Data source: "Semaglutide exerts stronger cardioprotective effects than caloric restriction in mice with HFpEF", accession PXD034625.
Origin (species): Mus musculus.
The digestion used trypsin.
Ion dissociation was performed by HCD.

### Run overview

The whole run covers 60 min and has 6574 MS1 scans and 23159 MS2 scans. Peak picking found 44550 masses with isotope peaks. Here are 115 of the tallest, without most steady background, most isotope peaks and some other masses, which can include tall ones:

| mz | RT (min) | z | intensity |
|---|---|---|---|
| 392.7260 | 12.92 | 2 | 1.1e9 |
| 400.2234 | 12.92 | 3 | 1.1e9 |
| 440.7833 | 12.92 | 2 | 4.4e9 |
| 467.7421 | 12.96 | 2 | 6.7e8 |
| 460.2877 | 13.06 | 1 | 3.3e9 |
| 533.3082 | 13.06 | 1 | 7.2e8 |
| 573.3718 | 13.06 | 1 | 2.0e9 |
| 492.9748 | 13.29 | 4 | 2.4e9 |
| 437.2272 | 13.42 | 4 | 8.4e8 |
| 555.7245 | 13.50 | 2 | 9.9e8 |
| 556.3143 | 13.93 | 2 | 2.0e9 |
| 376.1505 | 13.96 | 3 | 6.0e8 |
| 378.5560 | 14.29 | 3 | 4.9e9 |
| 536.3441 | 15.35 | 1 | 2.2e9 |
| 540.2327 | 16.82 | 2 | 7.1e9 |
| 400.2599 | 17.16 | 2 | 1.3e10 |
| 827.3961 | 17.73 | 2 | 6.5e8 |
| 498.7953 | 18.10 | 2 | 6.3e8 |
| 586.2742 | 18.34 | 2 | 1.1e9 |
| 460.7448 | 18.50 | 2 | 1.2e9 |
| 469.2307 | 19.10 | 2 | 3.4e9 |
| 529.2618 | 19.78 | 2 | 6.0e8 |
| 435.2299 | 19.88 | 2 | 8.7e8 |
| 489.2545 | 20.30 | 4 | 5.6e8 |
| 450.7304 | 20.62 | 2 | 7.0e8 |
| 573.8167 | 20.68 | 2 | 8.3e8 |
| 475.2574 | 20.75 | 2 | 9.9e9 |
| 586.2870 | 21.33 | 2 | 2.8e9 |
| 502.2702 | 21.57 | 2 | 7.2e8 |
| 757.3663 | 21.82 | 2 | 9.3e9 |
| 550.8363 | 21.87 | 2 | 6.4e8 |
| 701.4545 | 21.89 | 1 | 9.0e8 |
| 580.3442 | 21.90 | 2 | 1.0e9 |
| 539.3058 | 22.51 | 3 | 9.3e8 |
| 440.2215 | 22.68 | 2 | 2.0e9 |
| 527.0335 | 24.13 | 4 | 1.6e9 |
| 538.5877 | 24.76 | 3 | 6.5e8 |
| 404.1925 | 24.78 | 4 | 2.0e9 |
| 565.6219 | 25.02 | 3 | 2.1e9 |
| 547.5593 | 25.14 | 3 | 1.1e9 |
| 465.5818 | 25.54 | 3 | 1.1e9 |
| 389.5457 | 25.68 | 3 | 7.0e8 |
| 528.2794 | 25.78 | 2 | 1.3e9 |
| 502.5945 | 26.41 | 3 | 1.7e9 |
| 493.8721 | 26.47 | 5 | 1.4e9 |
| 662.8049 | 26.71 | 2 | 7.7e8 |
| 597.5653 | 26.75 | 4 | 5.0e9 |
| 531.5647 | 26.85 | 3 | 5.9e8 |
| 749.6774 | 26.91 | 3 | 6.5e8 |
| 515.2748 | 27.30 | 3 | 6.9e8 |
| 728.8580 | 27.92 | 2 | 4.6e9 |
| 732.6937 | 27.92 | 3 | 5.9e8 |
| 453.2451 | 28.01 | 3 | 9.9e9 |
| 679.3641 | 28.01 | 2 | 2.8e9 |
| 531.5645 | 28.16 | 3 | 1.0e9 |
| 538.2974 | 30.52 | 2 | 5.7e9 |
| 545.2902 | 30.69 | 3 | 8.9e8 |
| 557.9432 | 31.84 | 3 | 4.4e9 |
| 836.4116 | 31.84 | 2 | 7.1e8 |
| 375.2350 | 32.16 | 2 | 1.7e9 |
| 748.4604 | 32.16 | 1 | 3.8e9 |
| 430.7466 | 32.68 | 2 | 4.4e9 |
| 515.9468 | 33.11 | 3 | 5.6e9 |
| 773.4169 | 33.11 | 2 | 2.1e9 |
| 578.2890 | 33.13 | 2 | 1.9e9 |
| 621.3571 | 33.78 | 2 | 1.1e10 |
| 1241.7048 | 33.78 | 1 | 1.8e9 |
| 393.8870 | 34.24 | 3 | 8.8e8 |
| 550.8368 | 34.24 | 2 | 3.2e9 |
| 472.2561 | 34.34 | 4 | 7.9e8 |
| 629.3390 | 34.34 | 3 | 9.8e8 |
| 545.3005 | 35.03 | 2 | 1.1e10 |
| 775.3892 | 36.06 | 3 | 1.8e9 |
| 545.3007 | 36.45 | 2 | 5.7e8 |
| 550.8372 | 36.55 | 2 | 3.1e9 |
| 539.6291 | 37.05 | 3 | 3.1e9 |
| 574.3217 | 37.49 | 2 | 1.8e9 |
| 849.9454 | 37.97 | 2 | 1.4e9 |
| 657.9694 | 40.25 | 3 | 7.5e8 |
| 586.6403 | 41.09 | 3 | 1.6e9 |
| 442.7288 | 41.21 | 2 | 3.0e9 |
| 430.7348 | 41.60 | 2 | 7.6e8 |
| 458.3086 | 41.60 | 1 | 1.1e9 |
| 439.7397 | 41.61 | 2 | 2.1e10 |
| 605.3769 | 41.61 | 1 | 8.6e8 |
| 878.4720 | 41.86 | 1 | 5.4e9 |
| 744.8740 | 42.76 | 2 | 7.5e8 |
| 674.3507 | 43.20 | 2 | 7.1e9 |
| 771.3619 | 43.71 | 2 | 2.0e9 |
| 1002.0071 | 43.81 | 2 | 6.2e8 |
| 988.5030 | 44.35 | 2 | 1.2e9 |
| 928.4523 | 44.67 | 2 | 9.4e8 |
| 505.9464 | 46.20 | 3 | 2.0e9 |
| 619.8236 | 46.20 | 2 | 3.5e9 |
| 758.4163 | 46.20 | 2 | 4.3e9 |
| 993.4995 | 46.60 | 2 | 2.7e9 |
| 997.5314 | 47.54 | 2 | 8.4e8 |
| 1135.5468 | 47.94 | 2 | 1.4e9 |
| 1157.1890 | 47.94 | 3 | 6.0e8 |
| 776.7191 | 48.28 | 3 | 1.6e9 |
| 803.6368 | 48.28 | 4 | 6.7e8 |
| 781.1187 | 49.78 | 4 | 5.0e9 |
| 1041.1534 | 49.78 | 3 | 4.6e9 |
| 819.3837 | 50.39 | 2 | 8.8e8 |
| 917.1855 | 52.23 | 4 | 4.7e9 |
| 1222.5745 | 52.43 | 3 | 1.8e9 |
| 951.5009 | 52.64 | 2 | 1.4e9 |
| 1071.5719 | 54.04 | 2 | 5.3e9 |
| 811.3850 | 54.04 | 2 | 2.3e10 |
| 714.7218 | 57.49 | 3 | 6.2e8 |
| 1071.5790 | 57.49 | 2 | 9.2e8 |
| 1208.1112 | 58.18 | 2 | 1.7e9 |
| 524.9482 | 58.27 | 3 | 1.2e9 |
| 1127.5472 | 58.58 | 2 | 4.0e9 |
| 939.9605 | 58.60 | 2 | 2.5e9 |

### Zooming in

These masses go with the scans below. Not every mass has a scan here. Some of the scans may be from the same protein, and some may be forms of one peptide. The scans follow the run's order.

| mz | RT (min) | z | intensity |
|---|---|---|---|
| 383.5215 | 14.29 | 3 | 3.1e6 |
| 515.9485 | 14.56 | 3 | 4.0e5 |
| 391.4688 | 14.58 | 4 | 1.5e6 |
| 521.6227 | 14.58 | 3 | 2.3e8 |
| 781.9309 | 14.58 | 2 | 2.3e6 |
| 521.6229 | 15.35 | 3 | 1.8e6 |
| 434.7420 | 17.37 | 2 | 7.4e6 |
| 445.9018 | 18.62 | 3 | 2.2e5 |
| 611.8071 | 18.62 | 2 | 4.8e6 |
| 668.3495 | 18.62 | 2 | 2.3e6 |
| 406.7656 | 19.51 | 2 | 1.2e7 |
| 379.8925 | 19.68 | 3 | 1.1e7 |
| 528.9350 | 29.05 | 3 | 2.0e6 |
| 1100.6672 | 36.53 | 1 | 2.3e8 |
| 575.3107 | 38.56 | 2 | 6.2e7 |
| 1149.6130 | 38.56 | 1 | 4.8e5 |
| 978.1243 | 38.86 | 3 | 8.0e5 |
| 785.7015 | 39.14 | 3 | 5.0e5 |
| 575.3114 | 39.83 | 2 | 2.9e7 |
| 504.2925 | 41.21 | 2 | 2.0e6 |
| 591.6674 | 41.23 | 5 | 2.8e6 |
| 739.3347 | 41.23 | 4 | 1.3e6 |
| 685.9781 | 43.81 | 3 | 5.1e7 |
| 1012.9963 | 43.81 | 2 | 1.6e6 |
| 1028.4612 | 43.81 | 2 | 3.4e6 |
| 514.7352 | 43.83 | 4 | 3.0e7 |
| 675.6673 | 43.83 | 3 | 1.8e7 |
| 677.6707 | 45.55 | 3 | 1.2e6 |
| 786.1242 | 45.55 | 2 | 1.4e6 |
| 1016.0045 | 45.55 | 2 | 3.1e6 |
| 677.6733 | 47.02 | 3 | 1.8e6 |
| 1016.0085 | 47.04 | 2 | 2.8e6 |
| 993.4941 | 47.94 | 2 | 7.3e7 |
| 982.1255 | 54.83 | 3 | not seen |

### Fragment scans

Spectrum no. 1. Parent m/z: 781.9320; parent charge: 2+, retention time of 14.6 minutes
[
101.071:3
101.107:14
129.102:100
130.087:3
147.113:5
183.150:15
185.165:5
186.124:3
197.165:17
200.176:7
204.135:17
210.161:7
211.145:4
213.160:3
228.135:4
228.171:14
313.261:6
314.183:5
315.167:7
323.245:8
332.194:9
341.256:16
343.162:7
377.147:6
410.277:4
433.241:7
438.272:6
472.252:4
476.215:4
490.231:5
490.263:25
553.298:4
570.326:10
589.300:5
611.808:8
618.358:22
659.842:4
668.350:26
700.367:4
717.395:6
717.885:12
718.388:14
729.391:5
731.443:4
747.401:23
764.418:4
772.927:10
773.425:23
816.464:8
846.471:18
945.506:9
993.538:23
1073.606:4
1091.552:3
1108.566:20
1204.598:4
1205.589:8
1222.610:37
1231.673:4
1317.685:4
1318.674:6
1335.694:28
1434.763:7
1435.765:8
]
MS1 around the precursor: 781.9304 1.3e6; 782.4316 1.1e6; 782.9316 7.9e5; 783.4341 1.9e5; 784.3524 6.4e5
ID: KVINDFVEKGTQGK
Confidence: 99%
What each peak is: 101.071: immonium Q | 101.107: a1 | 129.102: y1-H2O | 130.087: y1-NH3 | 147.113: y1 | 185.165: internal VI-CO | 186.124: y2-H2O | 200.176: a2 | 204.135: y2 | 210.161: b2-H2O | 211.145: b2-NH3 | 213.160: internal VI | 228.135: internal IN | 228.171: b2 | 313.261: a3 | 314.183: y3-H2O | 315.167: y3-NH3 | 323.245: b3-H2O | 332.194: y3 | 341.256: b3 | 343.162: internal IND | 377.147: internal NDF | 433.241: y4 | 438.272: b4-NH3 | 472.252: y5-H2O | 476.215: internal NDFV | 490.231: internal INDF | 490.263: y5 | 553.298: b5-NH3 | 570.326: b5 | 611.808: y11 2+ | 618.358: y6 | 659.842: y12-NH3 2+ | 668.350: y12 2+ | 700.367: b6-NH3 | 717.395: b6 | 717.885: y13 2+ | 718.388: y13 2+ 13C | 729.391: y7-H2O | 747.401: y7 | 772.927: prec-H2O 2+ | 773.425: prec-NH3 2+ | 816.464: b7 | 846.471: y8 | 945.506: b8 | 993.538: y9 | 1073.606: b9 | 1108.566: y10 | 1204.598: y11-H2O | 1205.589: y11-NH3 | 1222.610: y11 | 1231.673: b11 | 1317.685: y12-H2O | 1318.674: y12-NH3 | 1335.694: y12 | 1434.763: y13 | 1435.765: y13 13C

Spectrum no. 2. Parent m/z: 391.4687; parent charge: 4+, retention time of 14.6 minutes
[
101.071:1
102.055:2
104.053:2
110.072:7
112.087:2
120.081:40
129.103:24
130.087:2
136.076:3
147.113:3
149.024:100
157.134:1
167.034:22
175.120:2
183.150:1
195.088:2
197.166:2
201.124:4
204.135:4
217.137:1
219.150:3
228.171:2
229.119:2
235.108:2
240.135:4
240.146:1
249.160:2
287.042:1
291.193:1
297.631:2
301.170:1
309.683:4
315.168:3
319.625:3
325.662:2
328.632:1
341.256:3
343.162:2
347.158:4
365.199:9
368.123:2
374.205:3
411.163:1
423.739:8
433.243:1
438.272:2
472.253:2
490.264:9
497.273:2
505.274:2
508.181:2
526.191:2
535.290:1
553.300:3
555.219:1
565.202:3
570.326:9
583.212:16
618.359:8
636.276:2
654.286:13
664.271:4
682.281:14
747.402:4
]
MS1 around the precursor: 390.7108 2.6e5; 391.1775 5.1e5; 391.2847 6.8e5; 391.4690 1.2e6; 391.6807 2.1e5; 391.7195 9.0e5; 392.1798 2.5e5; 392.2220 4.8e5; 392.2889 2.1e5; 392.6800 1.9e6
Same neutral mass as scan 1, in a different charge state and at about the same time. Shared peaks include that scan's b3, b5, y1, y2, y4, y5, y6 and y7.
ID: KVINDFVEKGTQGK
Confidence: 99%
What each peak is: 101.071: immonium Q | 102.055: immonium E | 120.081: immonium F | 129.103: y1-H2O | 130.087: y1-NH3 | 147.113: y1 | 204.135: y2 | 219.150: b4-H2O 2+ | 228.171: b2 | 301.170: y6-NH3 2+ | 309.683: y6 2+ | 315.168: y3-NH3 | 341.256: b3 | 343.162: internal IND | 365.199: y7-H2O 2+ | 374.205: y7 2+ | 423.739: y8 2+ | 433.243: y4 | 438.272: b4-NH3 | 472.253: y5-H2O | 490.264: y5 | 497.273: y9 2+ | 553.300: b5-NH3 | 570.326: b5 | 618.359: y6 | 747.402: y7

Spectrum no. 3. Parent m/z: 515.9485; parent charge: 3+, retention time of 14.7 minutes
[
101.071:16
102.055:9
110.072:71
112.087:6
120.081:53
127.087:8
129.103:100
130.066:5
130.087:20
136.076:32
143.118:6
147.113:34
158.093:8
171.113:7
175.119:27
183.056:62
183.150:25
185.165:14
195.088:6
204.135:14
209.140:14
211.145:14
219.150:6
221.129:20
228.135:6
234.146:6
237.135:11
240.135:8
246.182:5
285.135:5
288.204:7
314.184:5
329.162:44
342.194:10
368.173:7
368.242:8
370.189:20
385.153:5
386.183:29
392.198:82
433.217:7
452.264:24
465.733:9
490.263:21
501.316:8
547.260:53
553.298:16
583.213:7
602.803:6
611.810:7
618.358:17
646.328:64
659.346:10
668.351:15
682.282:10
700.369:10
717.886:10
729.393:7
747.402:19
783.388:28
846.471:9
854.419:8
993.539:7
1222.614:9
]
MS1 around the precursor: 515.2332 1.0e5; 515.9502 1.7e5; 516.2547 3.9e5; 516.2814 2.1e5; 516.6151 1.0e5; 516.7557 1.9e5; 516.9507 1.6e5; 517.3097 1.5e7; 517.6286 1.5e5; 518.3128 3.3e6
ID: none found

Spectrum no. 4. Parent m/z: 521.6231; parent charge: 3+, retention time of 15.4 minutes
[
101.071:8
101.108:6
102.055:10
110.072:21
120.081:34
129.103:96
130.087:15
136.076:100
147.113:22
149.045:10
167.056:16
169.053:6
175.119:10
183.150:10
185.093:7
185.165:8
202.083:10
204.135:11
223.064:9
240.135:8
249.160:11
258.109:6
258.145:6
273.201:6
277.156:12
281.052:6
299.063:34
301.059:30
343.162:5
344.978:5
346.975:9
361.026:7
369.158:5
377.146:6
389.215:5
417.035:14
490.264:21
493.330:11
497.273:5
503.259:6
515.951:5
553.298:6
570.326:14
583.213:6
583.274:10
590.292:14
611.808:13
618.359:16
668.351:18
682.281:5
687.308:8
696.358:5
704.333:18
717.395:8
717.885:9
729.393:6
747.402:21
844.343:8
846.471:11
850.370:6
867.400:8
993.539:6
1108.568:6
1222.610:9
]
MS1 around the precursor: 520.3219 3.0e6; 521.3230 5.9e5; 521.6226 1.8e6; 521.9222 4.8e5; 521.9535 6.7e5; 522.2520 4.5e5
Same neutral mass as scan 2, at another charge. Recurring here: scan 2's b5, y1, y2, y5, y6, y7 and y9 2+.
ID: KVINDFVEKGTQGK
Confidence: 99%
What each peak is: 101.071: immonium Q | 101.108: a1 | 102.055: immonium E | 120.081: immonium F | 129.103: y1-H2O | 130.087: y1-NH3 | 147.113: y1 | 204.135: y2 | 277.156: b5-NH3 2+ | 343.162: internal IND | 377.146: internal NDF | 490.264: y5 | 497.273: y9 2+ | 515.951: prec-NH3 3+ | 553.298: b5-NH3 | 570.326: b5 | 611.808: y11 2+ | 618.359: y6 | 668.351: y12 2+ | 717.395: b6 | 717.885: y13 2+ | 729.393: y7-H2O | 747.402: y7 | 846.471: y8 | 993.539: y9 | 1108.568: y10 | 1222.610: y11

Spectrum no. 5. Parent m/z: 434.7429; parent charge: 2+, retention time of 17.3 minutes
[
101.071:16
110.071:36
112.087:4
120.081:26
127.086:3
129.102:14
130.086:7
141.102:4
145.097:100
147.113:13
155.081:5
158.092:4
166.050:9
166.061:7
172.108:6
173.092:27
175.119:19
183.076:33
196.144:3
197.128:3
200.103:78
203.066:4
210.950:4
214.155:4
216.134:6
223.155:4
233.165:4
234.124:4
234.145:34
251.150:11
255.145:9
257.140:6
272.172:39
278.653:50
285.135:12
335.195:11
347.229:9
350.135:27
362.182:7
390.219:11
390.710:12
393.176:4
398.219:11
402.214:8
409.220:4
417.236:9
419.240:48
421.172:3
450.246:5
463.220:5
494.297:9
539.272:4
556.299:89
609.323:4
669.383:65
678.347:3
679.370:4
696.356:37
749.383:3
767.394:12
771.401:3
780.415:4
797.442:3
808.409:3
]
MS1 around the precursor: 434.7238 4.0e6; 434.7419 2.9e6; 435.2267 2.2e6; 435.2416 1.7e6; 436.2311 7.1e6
ID: AQIHFPR
Confidence: 99%
What each peak is: 101.071: immonium Q | 110.071: immonium H | 112.087: immonium R-NH3 | 120.081: immonium F | 158.092: y1-NH3 | 172.108: a2 | 175.119: y1 | 183.076: b2-NH3 | 200.103: b2 | 223.155: internal IH-CO | 251.150: internal IH | 255.145: y2-NH3 | 257.140: internal HF-CO | 272.172: y2 | 278.653: y4 2+ | 285.135: internal HF | 335.195: y5 2+ | 390.710: y6-NH3 2+ | 398.219: internal IHF | 402.214: y3-NH3 | 419.240: y3 | 450.246: b4 | 539.272: y4-NH3 | 556.299: y4 | 669.383: y5 | 780.415: y6-NH3 | 797.442: y6

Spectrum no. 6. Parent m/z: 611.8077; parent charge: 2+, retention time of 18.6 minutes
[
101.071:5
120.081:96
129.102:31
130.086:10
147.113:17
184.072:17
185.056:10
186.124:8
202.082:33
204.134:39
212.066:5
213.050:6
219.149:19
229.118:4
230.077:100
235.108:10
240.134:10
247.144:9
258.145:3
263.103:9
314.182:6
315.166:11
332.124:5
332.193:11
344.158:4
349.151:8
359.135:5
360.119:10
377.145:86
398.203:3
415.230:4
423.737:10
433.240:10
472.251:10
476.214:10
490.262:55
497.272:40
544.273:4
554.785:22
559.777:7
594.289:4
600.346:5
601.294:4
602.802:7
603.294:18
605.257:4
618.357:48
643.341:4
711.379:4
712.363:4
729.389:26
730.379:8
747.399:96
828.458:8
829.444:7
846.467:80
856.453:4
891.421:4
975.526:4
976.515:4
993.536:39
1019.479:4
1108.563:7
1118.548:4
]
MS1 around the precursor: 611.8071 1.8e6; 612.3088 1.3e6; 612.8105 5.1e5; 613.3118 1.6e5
Compared with scan 2, this peptide measures about 340.24 Da lighter. The peaks in common include that scan's y1, y2, y4, y5, y6, y7, y8 2+ and y9 2+. Moved by the same mass: scan 2's b5 to 230.077 (b2 here).
ID: NDFVEKGTQGK
Confidence: 99%
What each peak is: 101.071: immonium Q | 120.081: immonium F | 129.102: y1-H2O | 130.086: y1-NH3 | 147.113: y1 | 186.124: y2-H2O | 202.082: a2 | 204.134: y2 | 212.066: b2-H2O | 213.050: b2-NH3 | 219.149: internal FV-CO | 229.118: internal VE | 230.077: b2 | 235.108: internal DF-CO | 240.134: internal EK-H2O | 247.144: internal FV | 258.145: internal EK | 263.103: internal DF | 314.182: y3-H2O | 315.166: y3-NH3 | 332.193: y3 | 344.158: internal GTQG | 349.151: a3 | 359.135: b3-H2O | 360.119: b3-NH3 | 377.145: b3 | 415.230: y4-H2O | 423.737: y8 2+ | 433.240: y4 | 472.251: y5-H2O | 476.214: b4 | 490.262: y5 | 497.272: y9 2+ | 554.785: y10 2+ | 600.346: y6-H2O | 602.802: prec-H2O 2+ | 603.294: prec-NH3 2+ | 605.257: b5 | 618.357: y6 | 729.389: y7-H2O | 730.379: y7-NH3 | 747.399: y7 | 828.458: y8-H2O | 829.444: y8-NH3 | 846.467: y8 | 891.421: b8 | 975.526: y9-H2O | 976.515: y9-NH3 | 993.536: y9 | 1019.479: b9 | 1108.563: y10

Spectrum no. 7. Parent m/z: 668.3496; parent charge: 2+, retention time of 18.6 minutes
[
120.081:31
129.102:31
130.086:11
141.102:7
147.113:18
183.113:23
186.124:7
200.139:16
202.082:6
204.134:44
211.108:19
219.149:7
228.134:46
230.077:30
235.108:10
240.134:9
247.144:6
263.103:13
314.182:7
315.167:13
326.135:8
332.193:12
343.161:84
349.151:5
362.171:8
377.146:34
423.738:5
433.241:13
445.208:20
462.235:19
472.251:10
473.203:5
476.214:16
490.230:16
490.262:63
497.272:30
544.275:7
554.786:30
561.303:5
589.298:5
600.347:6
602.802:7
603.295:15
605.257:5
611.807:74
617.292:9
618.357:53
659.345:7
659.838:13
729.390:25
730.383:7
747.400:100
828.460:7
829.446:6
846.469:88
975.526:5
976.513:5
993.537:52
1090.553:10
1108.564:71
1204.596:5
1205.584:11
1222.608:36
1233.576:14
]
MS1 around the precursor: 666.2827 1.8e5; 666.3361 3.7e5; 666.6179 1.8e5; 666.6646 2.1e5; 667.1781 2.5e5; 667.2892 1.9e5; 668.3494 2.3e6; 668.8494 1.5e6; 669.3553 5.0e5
Against scan 6, this peptide measures about 113.08 Da heavier. The two peak together, so the shorter may have broken off the longer in the ion source. Recurring here: that scan's y6, y7, y8, y8 2+, y9, y9 2+, y10 and y10 2+. Shifted by that mass: scan 6's b2 to 343.161 (b3 here), b3 to 490.230 (b4 here), b4 to 589.298 (b5 here).
ID: INDFVEKGTQGK
Confidence: 99%
What each peak is: 120.081: immonium F | 129.102: y1-H2O | 130.086: y1-NH3 | 147.113: y1 | 186.124: y2-H2O | 200.139: a2 | 202.082: internal ND-CO | 204.134: y2 | 211.108: b2-NH3 | 219.149: internal FV-CO | 228.134: b2 | 230.077: internal ND | 235.108: internal DF-CO | 247.144: internal FV | 263.103: internal DF | 314.182: y3-H2O | 315.167: a3 | 326.135: b3-NH3 | 332.193: y3 | 343.161: b3 | 362.171: internal DFV | 377.146: internal NDF | 423.738: y8 2+ | 433.241: y4 | 462.235: a4 | 472.251: y5-H2O | 473.203: b4-NH3 | 476.214: internal NDFV | 490.230: b4 | 490.262: y5 | 497.272: y9 2+ | 554.786: y10 2+ | 561.303: a5 | 589.298: b5 | 600.347: y6-H2O | 602.802: y11-H2O 2+ | 603.295: y11-NH3 2+ | 611.807: y11 2+ | 618.357: y6 | 659.345: prec-H2O 2+ | 659.838: prec-NH3 2+ | 729.390: y7-H2O | 747.400: y7 | 828.460: y8-H2O | 829.446: y8-NH3 | 846.469: y8 | 975.526: y9-H2O | 976.513: y9-NH3 | 993.537: y9 | 1090.553: y10-H2O | 1108.564: y10 | 1204.596: y11-H2O | 1205.584: y11-NH3 | 1222.608: y11

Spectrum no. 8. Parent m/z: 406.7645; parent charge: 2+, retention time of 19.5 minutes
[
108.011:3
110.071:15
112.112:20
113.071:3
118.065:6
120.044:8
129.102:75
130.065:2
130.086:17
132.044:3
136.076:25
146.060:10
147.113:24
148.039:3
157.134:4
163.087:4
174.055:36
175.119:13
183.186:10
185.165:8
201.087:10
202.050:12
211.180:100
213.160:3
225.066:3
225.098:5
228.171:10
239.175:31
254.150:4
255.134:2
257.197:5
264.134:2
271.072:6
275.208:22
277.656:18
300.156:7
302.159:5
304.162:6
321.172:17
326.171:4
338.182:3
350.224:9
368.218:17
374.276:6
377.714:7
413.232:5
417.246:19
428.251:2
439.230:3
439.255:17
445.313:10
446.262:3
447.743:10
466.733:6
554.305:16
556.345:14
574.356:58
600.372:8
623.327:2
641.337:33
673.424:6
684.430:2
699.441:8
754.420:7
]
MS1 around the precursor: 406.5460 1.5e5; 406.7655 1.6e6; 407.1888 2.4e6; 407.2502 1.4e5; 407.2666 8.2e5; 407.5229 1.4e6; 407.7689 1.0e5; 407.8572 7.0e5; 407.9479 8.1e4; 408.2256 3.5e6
ID: [+26.0157]-IVEAVKK
Confidence: 80%
What each peak is: 112.112: a1 | 129.102: y1-H2O | 130.086: y1-NH3 | 147.113: y1 | 201.087: internal EA | 211.180: a2 | 228.171: internal VK | 239.175: b2 | 257.197: y2-H2O | 275.208: y2 | 300.156: internal VEA | 368.218: b3 | 374.276: y3 | 428.251: internal EAVK | 439.255: b4 | 445.313: y4 | 556.345: y5-H2O | 574.356: y5 | 673.424: y6

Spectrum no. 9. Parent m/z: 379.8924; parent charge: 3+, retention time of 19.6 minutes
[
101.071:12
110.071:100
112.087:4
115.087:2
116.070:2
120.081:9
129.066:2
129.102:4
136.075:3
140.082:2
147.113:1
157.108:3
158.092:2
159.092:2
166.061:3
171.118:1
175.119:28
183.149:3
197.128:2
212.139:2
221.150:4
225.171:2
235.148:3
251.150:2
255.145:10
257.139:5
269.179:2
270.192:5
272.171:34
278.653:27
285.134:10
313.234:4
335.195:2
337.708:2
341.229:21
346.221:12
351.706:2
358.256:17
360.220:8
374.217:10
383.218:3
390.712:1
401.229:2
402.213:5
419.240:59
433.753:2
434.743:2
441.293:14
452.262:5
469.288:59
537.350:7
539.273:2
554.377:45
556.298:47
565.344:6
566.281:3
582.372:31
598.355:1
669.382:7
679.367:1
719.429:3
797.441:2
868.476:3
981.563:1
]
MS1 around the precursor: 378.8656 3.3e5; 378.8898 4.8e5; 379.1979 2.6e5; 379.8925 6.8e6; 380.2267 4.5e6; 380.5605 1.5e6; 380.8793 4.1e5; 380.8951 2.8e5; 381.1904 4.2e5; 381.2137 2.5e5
Relative to scan 5, the neutral mass is about 269.18 Da heavier. Recurring here: that scan's y1, y2, y3, y4, y4 2+, y5, y5 2+ and y6. Shifted by that mass: scan 5's b2 to 469.288 (b4 here), b4 to 719.429 (b6 here).
ID: RLAQIHFPR
Confidence: 99%
What each peak is: 101.071: immonium Q | 110.071: immonium H | 112.087: immonium R-NH3 | 120.081: immonium F | 157.108: y1-H2O | 158.092: y1-NH3 | 171.118: b3 2+ | 175.119: y1 | 235.148: b4 2+ | 251.150: internal IH | 255.145: y2-NH3 | 257.139: internal HF-CO | 270.192: b2 | 272.171: y2 | 278.653: y4 2+ | 285.134: internal HF | 313.234: a3 | 335.195: y5 2+ | 341.229: b3 | 351.706: b6-NH3 2+ | 360.220: b6 2+ | 374.217: prec-NH3 3+ | 390.712: y6-NH3 2+ | 401.229: y3-H2O | 402.213: y3-NH3 | 419.240: y3 | 433.753: b7 2+ | 434.743: y7 2+ | 441.293: a4 | 452.262: b4-NH3 | 469.288: b4 | 539.273: y4-NH3 | 554.377: a5 | 556.298: y4 | 565.344: b5-NH3 | 582.372: b5 | 669.382: y5 | 719.429: b6 | 797.441: y6 | 868.476: y7 | 981.563: y8

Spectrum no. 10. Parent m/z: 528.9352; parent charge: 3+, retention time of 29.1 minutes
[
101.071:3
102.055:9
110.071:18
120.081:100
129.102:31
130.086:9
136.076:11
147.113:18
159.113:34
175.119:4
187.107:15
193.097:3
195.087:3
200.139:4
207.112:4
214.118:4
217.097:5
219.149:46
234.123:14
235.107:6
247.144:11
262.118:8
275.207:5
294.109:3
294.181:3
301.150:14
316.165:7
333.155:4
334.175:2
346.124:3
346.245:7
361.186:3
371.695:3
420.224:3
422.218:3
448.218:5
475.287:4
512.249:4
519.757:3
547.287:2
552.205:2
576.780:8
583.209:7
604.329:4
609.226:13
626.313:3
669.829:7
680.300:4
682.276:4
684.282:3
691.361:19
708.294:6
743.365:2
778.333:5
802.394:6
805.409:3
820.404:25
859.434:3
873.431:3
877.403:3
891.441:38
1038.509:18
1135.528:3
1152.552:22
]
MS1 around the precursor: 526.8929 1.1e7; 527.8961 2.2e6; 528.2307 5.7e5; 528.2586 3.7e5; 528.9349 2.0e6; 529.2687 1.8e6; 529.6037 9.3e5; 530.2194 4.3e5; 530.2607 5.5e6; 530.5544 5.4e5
ID: VFSVNFAESEEAKK
Confidence: 99%
What each peak is: 102.055: immonium E | 120.081: immonium F | 129.102: y1-H2O | 130.086: y1-NH3 | 147.113: y1 | 159.113: internal SV-CO | 187.107: internal SV | 200.139: internal AK | 207.112: internal FS-CO | 214.118: internal VN | 217.097: internal FS-H2O | 219.149: a2 | 234.123: internal NF-CO | 235.107: internal FS | 247.144: b2 | 262.118: internal NF | 275.207: y2 | 301.150: internal SVN | 316.165: b3-H2O | 333.155: internal NFA | 334.175: b3 | 346.124: internal ESE | 346.245: y3 | 361.186: internal VNF | 448.218: internal FSVN | 475.287: y4 | 519.757: y9 2+ | 547.287: b5 | 576.780: y10 2+ | 604.329: y5 | 626.313: y11 2+ | 669.829: y12 2+ | 691.361: y6 | 743.365: y13 2+ | 802.394: y7-H2O | 820.404: y7 | 873.431: y8-H2O | 877.403: b8-NH3 | 891.441: y8 | 1038.509: y9 | 1135.528: y10-NH3 | 1152.552: y10

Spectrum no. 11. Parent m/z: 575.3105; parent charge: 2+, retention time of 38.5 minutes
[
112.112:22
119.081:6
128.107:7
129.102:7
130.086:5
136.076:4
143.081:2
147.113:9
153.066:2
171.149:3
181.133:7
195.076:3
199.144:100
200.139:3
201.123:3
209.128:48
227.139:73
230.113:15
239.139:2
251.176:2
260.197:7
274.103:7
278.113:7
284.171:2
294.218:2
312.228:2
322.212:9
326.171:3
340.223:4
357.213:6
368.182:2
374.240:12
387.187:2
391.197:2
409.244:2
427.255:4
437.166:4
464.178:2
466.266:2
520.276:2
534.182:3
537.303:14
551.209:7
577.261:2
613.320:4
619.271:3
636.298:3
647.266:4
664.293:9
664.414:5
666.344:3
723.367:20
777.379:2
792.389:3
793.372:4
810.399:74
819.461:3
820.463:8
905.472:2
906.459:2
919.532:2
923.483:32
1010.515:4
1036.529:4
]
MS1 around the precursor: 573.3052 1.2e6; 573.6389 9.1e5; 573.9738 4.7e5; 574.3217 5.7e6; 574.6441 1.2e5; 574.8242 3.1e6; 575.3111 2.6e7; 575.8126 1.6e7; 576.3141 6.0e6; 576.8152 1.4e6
ID: [+26.0157]-LSISGEYNLK
Confidence: 85%
What each peak is: 112.112: a1 | 129.102: y1-H2O | 130.086: y1-NH3 | 136.076: immonium Y | 147.113: y1 | 199.144: a2 | 201.123: internal SI | 209.128: b2-H2O | 227.139: b2 | 260.197: y2 | 274.103: internal SGE | 278.113: internal YN | 312.228: a3 | 322.212: b3-H2O | 340.223: b3 | 357.213: y3-NH3 | 374.240: y3 | 387.187: internal ISGE | 391.197: internal YNL | 409.244: b4-H2O | 427.255: b4 | 437.166: internal SGEY | 464.178: internal GEYN | 466.266: b5-H2O | 520.276: y4-NH3 | 537.303: y4 | 613.320: b6 | 666.344: y5 | 723.367: y6 | 792.389: y7-H2O | 793.372: y7-NH3 | 810.399: y7 | 905.472: y8-H2O | 906.459: y8-NH3 | 923.483: y8 | 1010.515: y9

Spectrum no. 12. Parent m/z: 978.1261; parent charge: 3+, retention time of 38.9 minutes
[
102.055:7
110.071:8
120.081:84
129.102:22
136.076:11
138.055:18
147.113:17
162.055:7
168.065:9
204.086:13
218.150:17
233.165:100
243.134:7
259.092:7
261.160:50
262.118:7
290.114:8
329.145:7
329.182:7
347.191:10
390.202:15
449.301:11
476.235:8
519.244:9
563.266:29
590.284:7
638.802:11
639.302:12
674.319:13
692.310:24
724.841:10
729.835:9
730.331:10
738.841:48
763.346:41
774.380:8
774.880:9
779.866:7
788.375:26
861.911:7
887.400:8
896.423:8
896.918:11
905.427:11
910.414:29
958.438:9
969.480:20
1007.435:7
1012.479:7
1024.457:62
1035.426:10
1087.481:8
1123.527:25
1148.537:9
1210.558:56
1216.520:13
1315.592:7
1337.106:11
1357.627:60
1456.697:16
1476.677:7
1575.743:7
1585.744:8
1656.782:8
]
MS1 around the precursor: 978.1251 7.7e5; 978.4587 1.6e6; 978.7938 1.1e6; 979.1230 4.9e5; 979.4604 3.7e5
ID: FLEEAKNH[+15.9949]YQAEVFSVNFAESEEAK
Confidence: 35%
What each peak is: 102.055: immonium E | 110.071: immonium H | 120.081: immonium F | 129.102: y1-H2O | 136.076: immonium Y | 147.113: y1 | 218.150: y2 | 233.165: a2 | 243.134: internal LE | 259.092: internal EE | 261.160: b2 | 262.118: internal NF | 329.145: internal QAE | 329.182: y3-H2O | 347.191: y3 | 390.202: b3 | 476.235: y4 | 519.244: b4 | 563.266: y5 | 590.284: b5 | 638.802: b10 2+ | 639.302: b10 2+ 13C | 674.319: b11 2+ | 692.310: y6 | 729.835: b12-H2O 2+ | 730.331: b12-NH3 2+ | 738.841: b12 2+ | 763.346: y7 | 779.866: b13-NH3 2+ | 788.375: b13 2+ | 861.911: b14 2+ | 896.423: b15-H2O 2+ | 896.918: b15-NH3 2+ | 905.427: b15 2+ | 910.414: y8 | 1007.435: y9-NH3 | 1024.457: y9 | 1123.527: y10 | 1148.537: b9 | 1210.558: y11 | 1357.627: y12 | 1456.697: y13 | 1476.677: b12 | 1575.743: b13 | 1585.744: y14 | 1656.782: y15

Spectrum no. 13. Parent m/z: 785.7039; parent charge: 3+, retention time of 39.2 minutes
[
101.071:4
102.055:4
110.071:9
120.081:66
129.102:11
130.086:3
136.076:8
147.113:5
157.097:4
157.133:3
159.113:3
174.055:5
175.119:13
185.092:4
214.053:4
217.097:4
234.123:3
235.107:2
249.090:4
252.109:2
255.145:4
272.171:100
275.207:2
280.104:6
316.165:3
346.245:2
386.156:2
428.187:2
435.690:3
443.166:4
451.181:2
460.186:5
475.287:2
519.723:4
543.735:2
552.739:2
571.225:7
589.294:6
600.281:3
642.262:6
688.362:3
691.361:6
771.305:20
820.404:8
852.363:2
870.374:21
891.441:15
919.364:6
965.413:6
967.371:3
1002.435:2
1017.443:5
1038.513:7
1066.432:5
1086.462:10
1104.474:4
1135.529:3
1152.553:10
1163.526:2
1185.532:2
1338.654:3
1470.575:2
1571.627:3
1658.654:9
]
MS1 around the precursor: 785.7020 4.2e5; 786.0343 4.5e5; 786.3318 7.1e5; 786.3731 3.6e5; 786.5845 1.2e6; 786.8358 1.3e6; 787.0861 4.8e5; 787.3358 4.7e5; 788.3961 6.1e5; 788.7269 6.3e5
Against scan 10, this peptide measures about 770.31 Da heavier. Recurring here: scan 10's y2, y3, y4, y6, y7, y8, y9 and y10. Shifted by that mass: scan 10's b2 to 1017.443 (b8 here), b3 to 1104.474 (b9 here).
ID: [+27.9949]-NHYQAEVFSVNFAESEEAKK
Confidence: 85%
What each peak is: 101.071: immonium Q | 102.055: immonium E | 110.071: immonium H | 120.081: immonium F | 129.102: y1-H2O | 130.086: y1-NH3 | 136.076: immonium Y | 147.113: y1 | 217.097: internal FS-H2O | 235.107: internal FS | 252.109: a2 | 275.207: y2 | 280.104: b2 | 346.245: y3 | 386.156: b6 2+ | 435.690: b7 2+ | 443.166: b3 | 475.287: y4 | 543.735: b9-H2O 2+ | 552.739: b9 2+ | 571.225: b4 | 642.262: b5 | 691.361: y6 | 771.305: b6 | 820.404: y7 | 852.363: b7-H2O | 870.374: b7 | 891.441: y8 | 1017.443: b8 | 1038.513: y9 | 1086.462: b9-H2O | 1104.474: b9 | 1135.529: y10-NH3 | 1152.553: y10 | 1185.532: b10-H2O | 1338.654: y12

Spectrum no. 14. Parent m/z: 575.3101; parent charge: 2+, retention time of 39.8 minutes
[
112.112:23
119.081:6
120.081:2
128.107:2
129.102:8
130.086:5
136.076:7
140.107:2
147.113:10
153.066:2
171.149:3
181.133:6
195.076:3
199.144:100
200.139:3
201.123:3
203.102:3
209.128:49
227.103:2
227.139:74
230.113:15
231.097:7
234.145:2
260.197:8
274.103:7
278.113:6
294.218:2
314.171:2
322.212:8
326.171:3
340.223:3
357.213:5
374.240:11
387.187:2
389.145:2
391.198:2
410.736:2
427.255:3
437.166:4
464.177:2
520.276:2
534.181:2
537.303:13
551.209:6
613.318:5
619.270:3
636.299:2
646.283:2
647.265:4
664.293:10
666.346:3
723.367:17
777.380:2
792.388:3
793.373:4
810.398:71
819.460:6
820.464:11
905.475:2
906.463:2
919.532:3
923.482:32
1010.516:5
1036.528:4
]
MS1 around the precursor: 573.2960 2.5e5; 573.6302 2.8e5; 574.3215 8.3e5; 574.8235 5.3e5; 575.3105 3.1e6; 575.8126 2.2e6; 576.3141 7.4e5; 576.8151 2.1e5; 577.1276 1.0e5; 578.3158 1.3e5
Same precursor as scan 11. Shared peaks include scan 11's y2, y3, y4, y5, y6, y7, y8 and y9.
ID: [+26.0157]-LSISGEYNLK
Confidence: 85%
What each peak is: 112.112: a1 | 129.102: y1-H2O | 130.086: y1-NH3 | 136.076: immonium Y | 140.107: b1 | 147.113: y1 | 199.144: a2 | 201.123: internal SI | 209.128: b2-H2O | 227.139: b2 | 260.197: y2 | 274.103: internal SGE | 278.113: internal YN | 322.212: b3-H2O | 340.223: b3 | 357.213: y3-NH3 | 374.240: y3 | 387.187: internal ISGE | 391.198: internal YNL | 427.255: b4 | 437.166: internal SGEY | 464.177: internal GEYN | 520.276: y4-NH3 | 537.303: y4 | 613.318: b6 | 666.346: y5 | 723.367: y6 | 792.388: y7-H2O | 793.373: y7-NH3 | 810.398: y7 | 905.475: y8-H2O | 906.463: y8-NH3 | 923.482: y8 | 1010.516: y9

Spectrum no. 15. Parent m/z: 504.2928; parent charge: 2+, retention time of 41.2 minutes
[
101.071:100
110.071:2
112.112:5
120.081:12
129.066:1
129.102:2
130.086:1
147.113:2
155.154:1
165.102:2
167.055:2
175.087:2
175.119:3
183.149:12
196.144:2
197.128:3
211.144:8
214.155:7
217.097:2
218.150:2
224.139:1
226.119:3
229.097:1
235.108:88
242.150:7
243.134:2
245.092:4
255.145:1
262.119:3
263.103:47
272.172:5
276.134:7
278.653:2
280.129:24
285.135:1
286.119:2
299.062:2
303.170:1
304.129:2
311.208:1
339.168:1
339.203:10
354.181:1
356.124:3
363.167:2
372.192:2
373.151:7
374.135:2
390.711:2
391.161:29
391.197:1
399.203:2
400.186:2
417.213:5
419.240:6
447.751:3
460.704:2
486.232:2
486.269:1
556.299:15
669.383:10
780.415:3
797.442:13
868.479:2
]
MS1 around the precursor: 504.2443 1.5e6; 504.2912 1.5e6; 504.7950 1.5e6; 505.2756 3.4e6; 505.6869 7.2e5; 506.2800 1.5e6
Compared with scan 9, the neutral mass is about 130.08 Da lighter. Shared peaks include that scan's y1, y2, y3, y4, y4 2+, y5, y6 and y7. Shifted by that mass: scan 9's b3 to 211.144 (b2 here), b4 to 339.203 (b3 here).
ID: [+26.0157]-LAQIHFPR
Confidence: 85%
What each peak is: 101.071: immonium Q | 110.071: immonium H | 112.112: a1 | 120.081: immonium F | 175.119: y1 | 183.149: a2 | 211.144: b2 | 255.145: y2-NH3 | 272.172: y2 | 278.653: y4 2+ | 311.208: a3 | 339.203: b3 | 390.711: y6-NH3 2+ | 419.240: y3 | 556.299: y4 | 669.383: y5 | 780.415: y6-NH3 | 797.442: y6 | 868.479: y7

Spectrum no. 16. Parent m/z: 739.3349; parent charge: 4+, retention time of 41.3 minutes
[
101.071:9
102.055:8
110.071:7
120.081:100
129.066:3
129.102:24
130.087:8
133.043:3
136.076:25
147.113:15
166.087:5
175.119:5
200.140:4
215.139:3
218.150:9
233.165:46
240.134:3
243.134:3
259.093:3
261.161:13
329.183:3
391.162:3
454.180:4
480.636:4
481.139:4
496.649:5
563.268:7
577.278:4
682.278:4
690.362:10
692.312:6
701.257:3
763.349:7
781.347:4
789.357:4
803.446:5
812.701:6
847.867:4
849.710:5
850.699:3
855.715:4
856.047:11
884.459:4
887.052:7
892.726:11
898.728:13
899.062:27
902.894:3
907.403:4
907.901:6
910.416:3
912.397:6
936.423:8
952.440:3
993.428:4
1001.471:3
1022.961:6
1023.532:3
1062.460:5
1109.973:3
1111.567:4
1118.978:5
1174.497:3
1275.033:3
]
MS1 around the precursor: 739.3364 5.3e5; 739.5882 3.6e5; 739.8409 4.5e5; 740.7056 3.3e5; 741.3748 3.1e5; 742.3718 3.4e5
ID: FLEEAKNHYQAEVFSVNFAESEEAK and a calcium ion in place of two protons (+37.947 Da), position not fixed by the fragments
Confidence: 90%
What each peak is: 101.071: immonium Q | 102.055: immonium E | 110.071: immonium H | 120.081: immonium F | 129.102: y1-H2O | 130.087: y1-NH3 | 136.076: immonium Y | 147.113: y1 | 200.140: y2-H2O | 215.139: internal LE-CO | 218.150: y2 | 233.165: a2 | 243.134: internal LE | 259.093: internal EE | 261.161: b2 | 329.183: y3-H2O | 563.268: y5 | 692.312: y6 | 763.349: y7 | 812.701: y21 3+ | 847.867: y15 2+ | 855.715: y22 3+ | 856.047: y22 3+ 13C | 898.728: y23 3+ | 899.062: y23 3+ 13C | 902.894: y16-H2O 2+ | 907.403: b15-H2O 2+ | 907.901: b15-H2O 2+ 13C | 910.416: y8 | 936.423: y24 3+ | 993.428: y17 2+ | 1022.961: b17 2+ | 1109.973: y19-H2O 2+ | 1118.978: y19 2+

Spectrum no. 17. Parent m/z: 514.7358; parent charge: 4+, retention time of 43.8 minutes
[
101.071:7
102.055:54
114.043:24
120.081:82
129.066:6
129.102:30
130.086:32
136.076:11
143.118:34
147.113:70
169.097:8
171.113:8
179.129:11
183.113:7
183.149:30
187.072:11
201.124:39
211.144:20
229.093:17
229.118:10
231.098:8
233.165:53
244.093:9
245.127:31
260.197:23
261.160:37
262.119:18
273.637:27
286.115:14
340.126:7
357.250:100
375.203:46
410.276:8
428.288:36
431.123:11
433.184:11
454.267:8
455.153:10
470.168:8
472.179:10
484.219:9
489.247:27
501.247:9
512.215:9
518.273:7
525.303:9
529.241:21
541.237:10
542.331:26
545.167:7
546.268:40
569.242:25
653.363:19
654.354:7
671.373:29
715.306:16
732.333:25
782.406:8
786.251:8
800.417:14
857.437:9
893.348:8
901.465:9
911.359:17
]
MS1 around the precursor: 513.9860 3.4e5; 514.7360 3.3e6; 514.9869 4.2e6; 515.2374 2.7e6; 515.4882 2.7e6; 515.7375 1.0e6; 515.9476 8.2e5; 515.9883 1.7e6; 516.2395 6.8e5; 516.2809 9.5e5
ID: IFNNGADLSGITEENAPLK with an iron(III) ion in place of three protons (+52.911 Da); the site is not settled
Confidence: 90%
What each peak is: 101.071: internal GA-CO | 102.055: immonium E | 120.081: immonium F | 129.066: internal GA | 129.102: y1-H2O | 130.086: y1-NH3 | 143.118: internal GI-CO | 147.113: y1 | 169.097: internal AP | 171.113: internal GI | 179.129: y3 2+ | 183.113: internal LS-H2O | 183.149: internal PL-CO | 201.124: internal LS | 211.144: internal PL | 229.093: internal NN | 231.098: internal TE | 233.165: a2 | 244.093: internal EN | 260.197: y2 | 261.160: b2 | 262.119: internal FN | 286.115: internal NNG | 357.250: y3 | 375.203: b3 | 410.276: y4-H2O | 428.288: y4 | 433.184: internal FNNG | 489.247: b4 | 518.273: a5 | 525.303: y5-NH3 | 529.241: b5-NH3 | 542.331: y5 | 546.268: b5 | 653.363: y6-H2O | 654.354: y6-NH3 | 671.373: y6 | 782.406: y7-H2O | 800.417: y7 | 901.465: y8

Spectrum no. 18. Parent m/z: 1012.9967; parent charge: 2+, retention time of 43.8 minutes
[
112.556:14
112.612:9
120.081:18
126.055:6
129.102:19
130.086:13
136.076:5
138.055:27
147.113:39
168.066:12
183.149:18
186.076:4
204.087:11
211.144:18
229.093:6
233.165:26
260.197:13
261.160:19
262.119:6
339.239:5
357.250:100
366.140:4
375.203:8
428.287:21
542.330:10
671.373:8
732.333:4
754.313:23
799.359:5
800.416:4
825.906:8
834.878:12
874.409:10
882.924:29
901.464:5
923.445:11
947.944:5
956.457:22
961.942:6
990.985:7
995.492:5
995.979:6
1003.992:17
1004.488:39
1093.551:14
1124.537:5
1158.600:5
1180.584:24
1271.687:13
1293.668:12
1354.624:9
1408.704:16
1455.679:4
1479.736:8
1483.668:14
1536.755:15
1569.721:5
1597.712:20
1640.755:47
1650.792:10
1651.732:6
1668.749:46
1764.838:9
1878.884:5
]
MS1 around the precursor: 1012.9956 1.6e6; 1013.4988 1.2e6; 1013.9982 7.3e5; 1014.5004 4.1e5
Compared with scan 17, this peptide measures about 30.94 Da lighter. Shared peaks include scan 17's y1, y2, y3, y4, y5, y6, y7 and y8.
ID: IFNNGADLSGITEENAPLK and a sodium ion in place of a proton (+21.982 Da), position not fixed by the fragments
Confidence: 90%
What each peak is: 120.081: immonium F | 129.102: y1-H2O | 130.086: y1-NH3 | 147.113: y1 | 183.149: internal PL-CO | 211.144: internal PL | 229.093: internal NN | 233.165: a2 | 260.197: y2 | 261.160: b2 | 262.119: internal FN | 339.239: y3-H2O | 357.250: y3 | 375.203: b3 | 428.287: y4 | 542.330: y5 | 671.373: y6 | 754.313: b7 | 800.416: y7 | 825.906: y16 2+ | 874.409: y17-NH3 2+ | 882.924: y17 2+ | 901.464: y8 | 947.944: y18-NH3 2+ | 956.457: y18 2+ | 1003.992: prec-H2O 2+ | 1004.488: prec-NH3 2+ | 1124.537: b11 | 1158.600: y11 | 1271.687: y12 | 1354.624: b13 | 1408.704: y13 | 1455.679: a14 | 1479.736: y14 | 1483.668: b14 | 1536.755: y15 | 1569.721: a15 | 1597.712: b15 | 1640.755: a16 | 1650.792: y16 | 1651.732: b16-NH3 | 1668.749: b16 | 1764.838: y17 | 1878.884: b18

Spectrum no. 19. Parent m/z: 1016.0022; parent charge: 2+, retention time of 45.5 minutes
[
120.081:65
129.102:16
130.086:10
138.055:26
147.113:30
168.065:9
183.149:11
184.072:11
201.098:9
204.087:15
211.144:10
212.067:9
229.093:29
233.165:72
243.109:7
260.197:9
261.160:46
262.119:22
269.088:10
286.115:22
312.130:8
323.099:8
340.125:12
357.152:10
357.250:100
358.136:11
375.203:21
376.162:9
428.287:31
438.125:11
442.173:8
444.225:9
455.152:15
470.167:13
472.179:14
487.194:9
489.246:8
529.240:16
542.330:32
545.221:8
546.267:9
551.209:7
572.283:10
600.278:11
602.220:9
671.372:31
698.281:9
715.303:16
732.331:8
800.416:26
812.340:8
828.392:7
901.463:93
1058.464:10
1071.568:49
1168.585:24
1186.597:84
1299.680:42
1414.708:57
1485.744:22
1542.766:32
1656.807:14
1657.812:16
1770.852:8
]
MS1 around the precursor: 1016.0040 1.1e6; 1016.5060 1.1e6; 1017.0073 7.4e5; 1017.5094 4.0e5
Against scan 18, the neutral mass is about 6.01 Da heavier. Shared peaks include that scan's y1, y2, y3, y4, y5, y6, y7 and y8. Moved by the same mass: scan 18's y13 to 1414.708, y14 to 1485.744, y15 to 1542.766, y16 to 1656.807, y17 to 1770.852.
ID: IFNNGADLS[+27.9949]GITEENAPLK
Confidence: 90%
What each peak is: 120.081: immonium F | 129.102: y1-H2O | 130.086: y1-NH3 | 147.113: y1 | 183.149: internal PL-CO | 201.098: internal NN-CO | 211.144: internal PL | 229.093: internal NN | 233.165: a2 | 243.109: internal NGA | 260.197: y2 | 261.160: b2 | 262.119: internal FN | 286.115: internal NNG | 357.152: internal NNGA | 357.250: y3 | 358.136: internal NGAD | 375.203: b3 | 376.162: internal FNN | 428.287: y4 | 489.246: b4 | 529.240: b5-NH3 | 542.330: y5 | 546.267: b5 | 600.278: b6-NH3 | 671.372: y6 | 715.303: b7-NH3 | 732.331: b7 | 800.416: y7 | 828.392: b8-NH3 | 901.463: y8 | 1071.568: y10 | 1168.585: y11-H2O | 1186.597: y11 | 1299.680: y12 | 1414.708: y13 | 1485.744: y14 | 1542.766: y15 | 1656.807: y16 | 1657.812: y16 13C | 1770.852: y17

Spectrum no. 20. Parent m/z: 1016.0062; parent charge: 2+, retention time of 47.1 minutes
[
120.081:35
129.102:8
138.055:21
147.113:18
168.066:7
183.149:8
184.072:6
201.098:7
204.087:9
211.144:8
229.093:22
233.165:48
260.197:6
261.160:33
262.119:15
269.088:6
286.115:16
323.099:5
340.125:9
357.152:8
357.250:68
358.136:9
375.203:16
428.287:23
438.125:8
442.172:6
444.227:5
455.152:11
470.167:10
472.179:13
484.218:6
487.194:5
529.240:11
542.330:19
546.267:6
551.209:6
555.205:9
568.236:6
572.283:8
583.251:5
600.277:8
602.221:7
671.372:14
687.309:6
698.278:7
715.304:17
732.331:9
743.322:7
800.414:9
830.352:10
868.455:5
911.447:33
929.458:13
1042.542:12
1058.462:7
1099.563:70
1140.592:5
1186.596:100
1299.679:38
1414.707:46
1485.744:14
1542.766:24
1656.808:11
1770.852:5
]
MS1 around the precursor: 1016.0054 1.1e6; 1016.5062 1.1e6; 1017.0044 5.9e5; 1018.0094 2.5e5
The same precursor as scan 19, but 2 min later. A modification may sit on another residue here, which would move the fragments between the two sites. Shared peaks include scan 19's y7, y11, y12, y13, y14, y15, y16 and y17.
ID: IFNNGADLSGIT[+27.9949]EENAPLK
Confidence: 90%
What each peak is: 120.081: immonium F | 129.102: y1-H2O | 147.113: y1 | 183.149: internal PL-CO | 201.098: internal NN-CO | 211.144: internal PL | 229.093: internal NN | 233.165: a2 | 260.197: y2 | 261.160: b2 | 262.119: internal FN | 286.115: internal NNG | 357.152: internal NNGA | 357.250: y3 | 358.136: internal NGAD | 375.203: b3 | 428.287: y4 | 529.240: b5-NH3 | 542.330: y5 | 546.267: b5 | 600.277: b6-NH3 | 671.372: y6 | 715.304: b7-NH3 | 732.331: b7 | 800.414: y7 | 911.447: y8-H2O | 929.458: y8 | 1042.542: y9 | 1099.563: y10 | 1186.596: y11 | 1299.679: y12 | 1414.707: y13 | 1485.744: y14 | 1542.766: y15 | 1656.808: y16 | 1770.852: y17

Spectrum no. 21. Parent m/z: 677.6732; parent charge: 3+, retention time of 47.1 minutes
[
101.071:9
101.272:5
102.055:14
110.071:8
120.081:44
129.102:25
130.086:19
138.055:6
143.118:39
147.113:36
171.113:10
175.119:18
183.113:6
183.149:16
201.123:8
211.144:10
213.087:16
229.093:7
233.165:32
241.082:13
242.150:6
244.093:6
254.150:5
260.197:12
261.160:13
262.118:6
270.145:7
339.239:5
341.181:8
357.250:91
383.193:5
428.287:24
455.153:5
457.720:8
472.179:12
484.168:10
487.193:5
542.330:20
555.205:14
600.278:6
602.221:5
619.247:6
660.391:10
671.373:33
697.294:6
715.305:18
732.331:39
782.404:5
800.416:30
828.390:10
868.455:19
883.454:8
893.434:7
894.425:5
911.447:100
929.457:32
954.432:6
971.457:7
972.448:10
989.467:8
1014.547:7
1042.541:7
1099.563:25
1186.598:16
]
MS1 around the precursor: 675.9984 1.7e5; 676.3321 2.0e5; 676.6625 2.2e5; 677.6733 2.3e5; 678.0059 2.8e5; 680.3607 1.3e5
The same neutral mass as scan 20, in a different charge state and at about the same time. Shared peaks include that scan's y4, y5, y6, y7, y8, y9, y10 and y11.
ID: IFNNGADLSGIT[+27.9949]EENAPLK
Confidence: 90%
What each peak is: 102.055: immonium E | 120.081: immonium F | 129.102: y1-H2O | 130.086: y1-NH3 | 143.118: internal GI-CO | 147.113: y1 | 171.113: internal GI | 183.113: internal LS-H2O | 183.149: internal PL-CO | 201.123: internal LS | 211.144: internal PL | 229.093: internal NN | 233.165: a2 | 244.093: internal EN | 260.197: y2 | 261.160: b2 | 262.118: internal FN | 339.239: y3-H2O | 357.250: y3 | 428.287: y4 | 542.330: y5 | 600.278: b6-NH3 | 671.373: y6 | 715.305: b7-NH3 | 732.331: b7 | 782.404: y7-H2O | 800.416: y7 | 828.390: b8-NH3 | 911.447: y8-H2O | 929.457: y8 | 971.457: b10-H2O | 972.448: b10-NH3 | 989.467: b10 | 1042.541: y9 | 1099.563: y10 | 1186.598: y11

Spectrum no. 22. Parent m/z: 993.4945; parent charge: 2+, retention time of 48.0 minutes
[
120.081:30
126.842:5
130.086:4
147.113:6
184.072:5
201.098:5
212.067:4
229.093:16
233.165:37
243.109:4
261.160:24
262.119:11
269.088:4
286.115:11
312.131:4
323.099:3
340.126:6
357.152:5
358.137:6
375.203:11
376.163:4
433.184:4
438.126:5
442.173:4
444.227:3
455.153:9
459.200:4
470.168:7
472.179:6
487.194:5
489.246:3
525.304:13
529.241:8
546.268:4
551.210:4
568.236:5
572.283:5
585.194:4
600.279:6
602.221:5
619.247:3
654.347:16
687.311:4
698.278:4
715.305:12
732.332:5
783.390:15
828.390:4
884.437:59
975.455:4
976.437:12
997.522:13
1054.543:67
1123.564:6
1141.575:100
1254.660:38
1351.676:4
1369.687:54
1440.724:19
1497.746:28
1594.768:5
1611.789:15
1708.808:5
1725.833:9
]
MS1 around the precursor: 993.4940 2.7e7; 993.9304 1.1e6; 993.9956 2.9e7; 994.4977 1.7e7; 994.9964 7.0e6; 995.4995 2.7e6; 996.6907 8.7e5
Against scan 18, this peptide measures about 39.00 Da lighter. The peaks in common include scan 18's b2, b3 and y1. Moved by the same mass: that scan's y13 to 1369.687, y14 to 1440.724, y15 to 1497.746, y16 to 1611.789, y17 to 1725.833.
ID: IFNNGADLSGITEEN[-17.0265]APLK
Confidence: 65%
What each peak is: 120.081: immonium F | 130.086: y1-NH3 | 147.113: y1 | 201.098: internal NN-CO | 229.093: internal NN | 233.165: a2 | 243.109: internal NGA | 261.160: b2 | 262.119: internal FN | 286.115: internal NNG | 357.152: internal NNGA | 358.137: internal NGAD | 375.203: b3 | 376.163: internal FNN | 433.184: internal FNNG | 489.246: b4 | 525.304: y5 | 529.241: b5-NH3 | 546.268: b5 | 600.279: b6-NH3 | 654.347: y6 | 715.305: b7-NH3 | 732.332: b7 | 783.390: y7 | 828.390: b8-NH3 | 884.437: y8 | 997.522: y9 | 1054.543: y10 | 1123.564: y11-H2O | 1141.575: y11 | 1254.660: y12 | 1351.676: y13-H2O | 1369.687: y13 | 1440.724: y14 | 1497.746: y15 | 1594.768: y16-NH3 | 1611.789: y16 | 1725.833: y17

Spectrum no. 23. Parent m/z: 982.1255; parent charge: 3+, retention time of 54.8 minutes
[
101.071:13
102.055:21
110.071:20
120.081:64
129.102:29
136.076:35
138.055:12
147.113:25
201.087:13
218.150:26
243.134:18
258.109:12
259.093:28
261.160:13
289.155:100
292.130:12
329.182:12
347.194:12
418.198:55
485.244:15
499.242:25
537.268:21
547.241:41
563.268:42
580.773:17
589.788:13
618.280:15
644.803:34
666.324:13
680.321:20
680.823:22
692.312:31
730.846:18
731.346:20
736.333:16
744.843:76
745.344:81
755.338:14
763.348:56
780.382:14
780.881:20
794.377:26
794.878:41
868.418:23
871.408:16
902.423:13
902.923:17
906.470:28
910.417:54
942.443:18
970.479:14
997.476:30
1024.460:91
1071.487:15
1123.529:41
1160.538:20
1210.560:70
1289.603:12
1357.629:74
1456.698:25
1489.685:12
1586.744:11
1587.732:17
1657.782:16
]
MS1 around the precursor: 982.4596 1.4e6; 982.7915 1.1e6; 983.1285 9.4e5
Relative to scan 16, this peptide measures about 9.96 Da lighter. Shared peaks include scan 16's y1, y2, y5, y6, y7 and y8.
ID: [+27.9949]-FLEEAKNHYQAEVFSVNFAESEEAK
Confidence: 85%
What each peak is: 101.071: immonium Q | 102.055: immonium E | 110.071: immonium H | 120.081: immonium F | 129.102: y1-H2O | 136.076: immonium Y | 147.113: y1 | 201.087: internal EA | 218.150: y2 | 243.134: internal LE | 259.093: internal EE | 261.160: a2 | 289.155: b2 | 292.130: internal YQ | 329.182: y3-H2O | 347.194: y3 | 418.198: b3 | 499.242: b8 2+ | 547.241: b4 | 563.268: y5 | 580.773: b9 2+ | 618.280: b5 | 644.803: b10 2+ | 680.321: b11 2+ | 680.823: b11 2+ 13C | 692.312: y6 | 736.333: b12-NH3 2+ | 744.843: b12 2+ | 745.344: y7-H2O | 763.348: y7 | 794.377: b13 2+ | 794.878: b13 2+ 13C | 902.423: b15-H2O 2+ | 902.923: b15-H2O 2+ 13C | 910.417: y8 | 997.476: b8 | 1024.460: y9 | 1123.529: y10 | 1160.538: b9 | 1210.560: y11 | 1357.629: y12 | 1456.698: y13

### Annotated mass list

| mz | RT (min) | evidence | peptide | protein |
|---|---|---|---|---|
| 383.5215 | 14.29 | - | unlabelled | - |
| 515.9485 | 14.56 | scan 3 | unlabelled | - |
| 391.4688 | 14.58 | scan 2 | KVINDFVEKGTQGK | Serpina1c (or a close relative) |
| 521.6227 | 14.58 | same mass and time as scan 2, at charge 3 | KVINDFVEKGTQGK | Serpina1c (or a close relative) |
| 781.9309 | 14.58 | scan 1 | KVINDFVEKGTQGK | Serpina1c (or a close relative) |
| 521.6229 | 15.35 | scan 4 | KVINDFVEKGTQGK | Serpina1c (or a close relative) |
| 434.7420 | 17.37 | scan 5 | AQIHFPR | Serpina1c (or a close relative) |
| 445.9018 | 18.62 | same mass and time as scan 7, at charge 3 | INDFVEKGTQGK | Serpina1c (or a close relative) |
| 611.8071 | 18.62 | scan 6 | NDFVEKGTQGK | Serpina1c (or a close relative) |
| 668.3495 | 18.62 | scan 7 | INDFVEKGTQGK | Serpina1c (or a close relative) |
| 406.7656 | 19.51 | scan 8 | [+26.0157]-IVEAVKK (uncertain) | Serpina1c (or a close relative), if the peptide is right |
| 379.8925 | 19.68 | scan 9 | RLAQIHFPR | Serpina1c (or a close relative) |
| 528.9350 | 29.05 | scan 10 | VFSVNFAESEEAKK | Serpina1c (or a close relative) |
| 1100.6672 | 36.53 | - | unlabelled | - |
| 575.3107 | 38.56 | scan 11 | [+26.0157]-LSISGEYNLK | Serpina1c (or a close relative) |
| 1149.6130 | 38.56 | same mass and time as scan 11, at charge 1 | [+26.0157]-LSISGEYNLK | Serpina1c (or a close relative) |
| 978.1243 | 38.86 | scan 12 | FLEEAKNH[+15.9949]YQAEVFSVNFAESEEAK (only a guess) | Serpina1c (or a close relative), if the peptide is right |
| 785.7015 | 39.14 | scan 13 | [+27.9949]-NHYQAEVFSVNFAESEEAKK | Serpina1c (or a close relative) |
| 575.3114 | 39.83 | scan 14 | [+26.0157]-LSISGEYNLK | Serpina1c (or a close relative) |
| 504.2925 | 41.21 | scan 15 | [+26.0157]-LAQIHFPR | Serpina1c (or a close relative) |
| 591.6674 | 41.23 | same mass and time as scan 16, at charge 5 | FLEEAKNHYQAEVFSVNFAESEEAK, carrying a calcium ion in place of two protons (+37.947 Da) at an undetermined site | Serpina1c (or a close relative) |
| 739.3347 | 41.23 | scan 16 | FLEEAKNHYQAEVFSVNFAESEEAK with a calcium ion in place of two protons (+37.947 Da) (unlocalised) | Serpina1c (or a close relative) |
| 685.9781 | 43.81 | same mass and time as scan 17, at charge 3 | IFNNGADLSGITEENAPLK with an iron(III) ion in place of three protons (+52.911 Da) (unlocalised) | Serpina1c (or a close relative) |
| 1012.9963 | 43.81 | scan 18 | IFNNGADLSGITEENAPLK + a sodium ion in place of a proton (+21.982 Da) (site open) | Serpina1c (or a close relative) |
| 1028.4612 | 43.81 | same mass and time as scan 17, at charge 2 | IFNNGADLSGITEENAPLK, carrying an iron(III) ion in place of three protons (+52.911 Da) at an undetermined site | Serpina1c (or a close relative) |
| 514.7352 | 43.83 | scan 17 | IFNNGADLSGITEENAPLK and an iron(III) ion in place of three protons (+52.911 Da), position not fixed by the fragments | Serpina1c (or a close relative) |
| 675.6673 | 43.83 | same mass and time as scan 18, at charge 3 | IFNNGADLSGITEENAPLK plus a sodium ion in place of a proton (+21.982 Da), site not determined | Serpina1c (or a close relative) |
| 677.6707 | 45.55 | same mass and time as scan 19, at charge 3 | IFNNGADLS[+27.9949]GITEENAPLK | Serpina1c (or a close relative) |
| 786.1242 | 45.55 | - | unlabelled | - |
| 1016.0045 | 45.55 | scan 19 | IFNNGADLS[+27.9949]GITEENAPLK | Serpina1c (or a close relative) |
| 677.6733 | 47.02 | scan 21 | IFNNGADLSGIT[+27.9949]EENAPLK | Serpina1c (or a close relative) |
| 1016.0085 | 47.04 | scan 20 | IFNNGADLSGIT[+27.9949]EENAPLK | Serpina1c (or a close relative) |
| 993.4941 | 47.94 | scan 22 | IFNNGADLSGITEEN[-17.0265]APLK (uncertain) | Serpina1c (or a close relative), if the peptide is right |
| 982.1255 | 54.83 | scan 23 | [+27.9949]-FLEEAKNHYQAEVFSVNFAESEEAK | Serpina1c (or a close relative) |

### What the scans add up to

- Scans 1, 2, 4, 5, 6, 7, 9, 10, 11, 13, 14, 15, 16, 17, 18, 19, 20, 21 and 23: 11 peptides of Alpha-1-antitrypsin 1-3 (Serpina1c, Q00896). These scans cover residues 148-186, 300-318 and 329-347 of its 412 residues. Each could also come from a close relative. Scans 8, 12 and 22 may belong here too.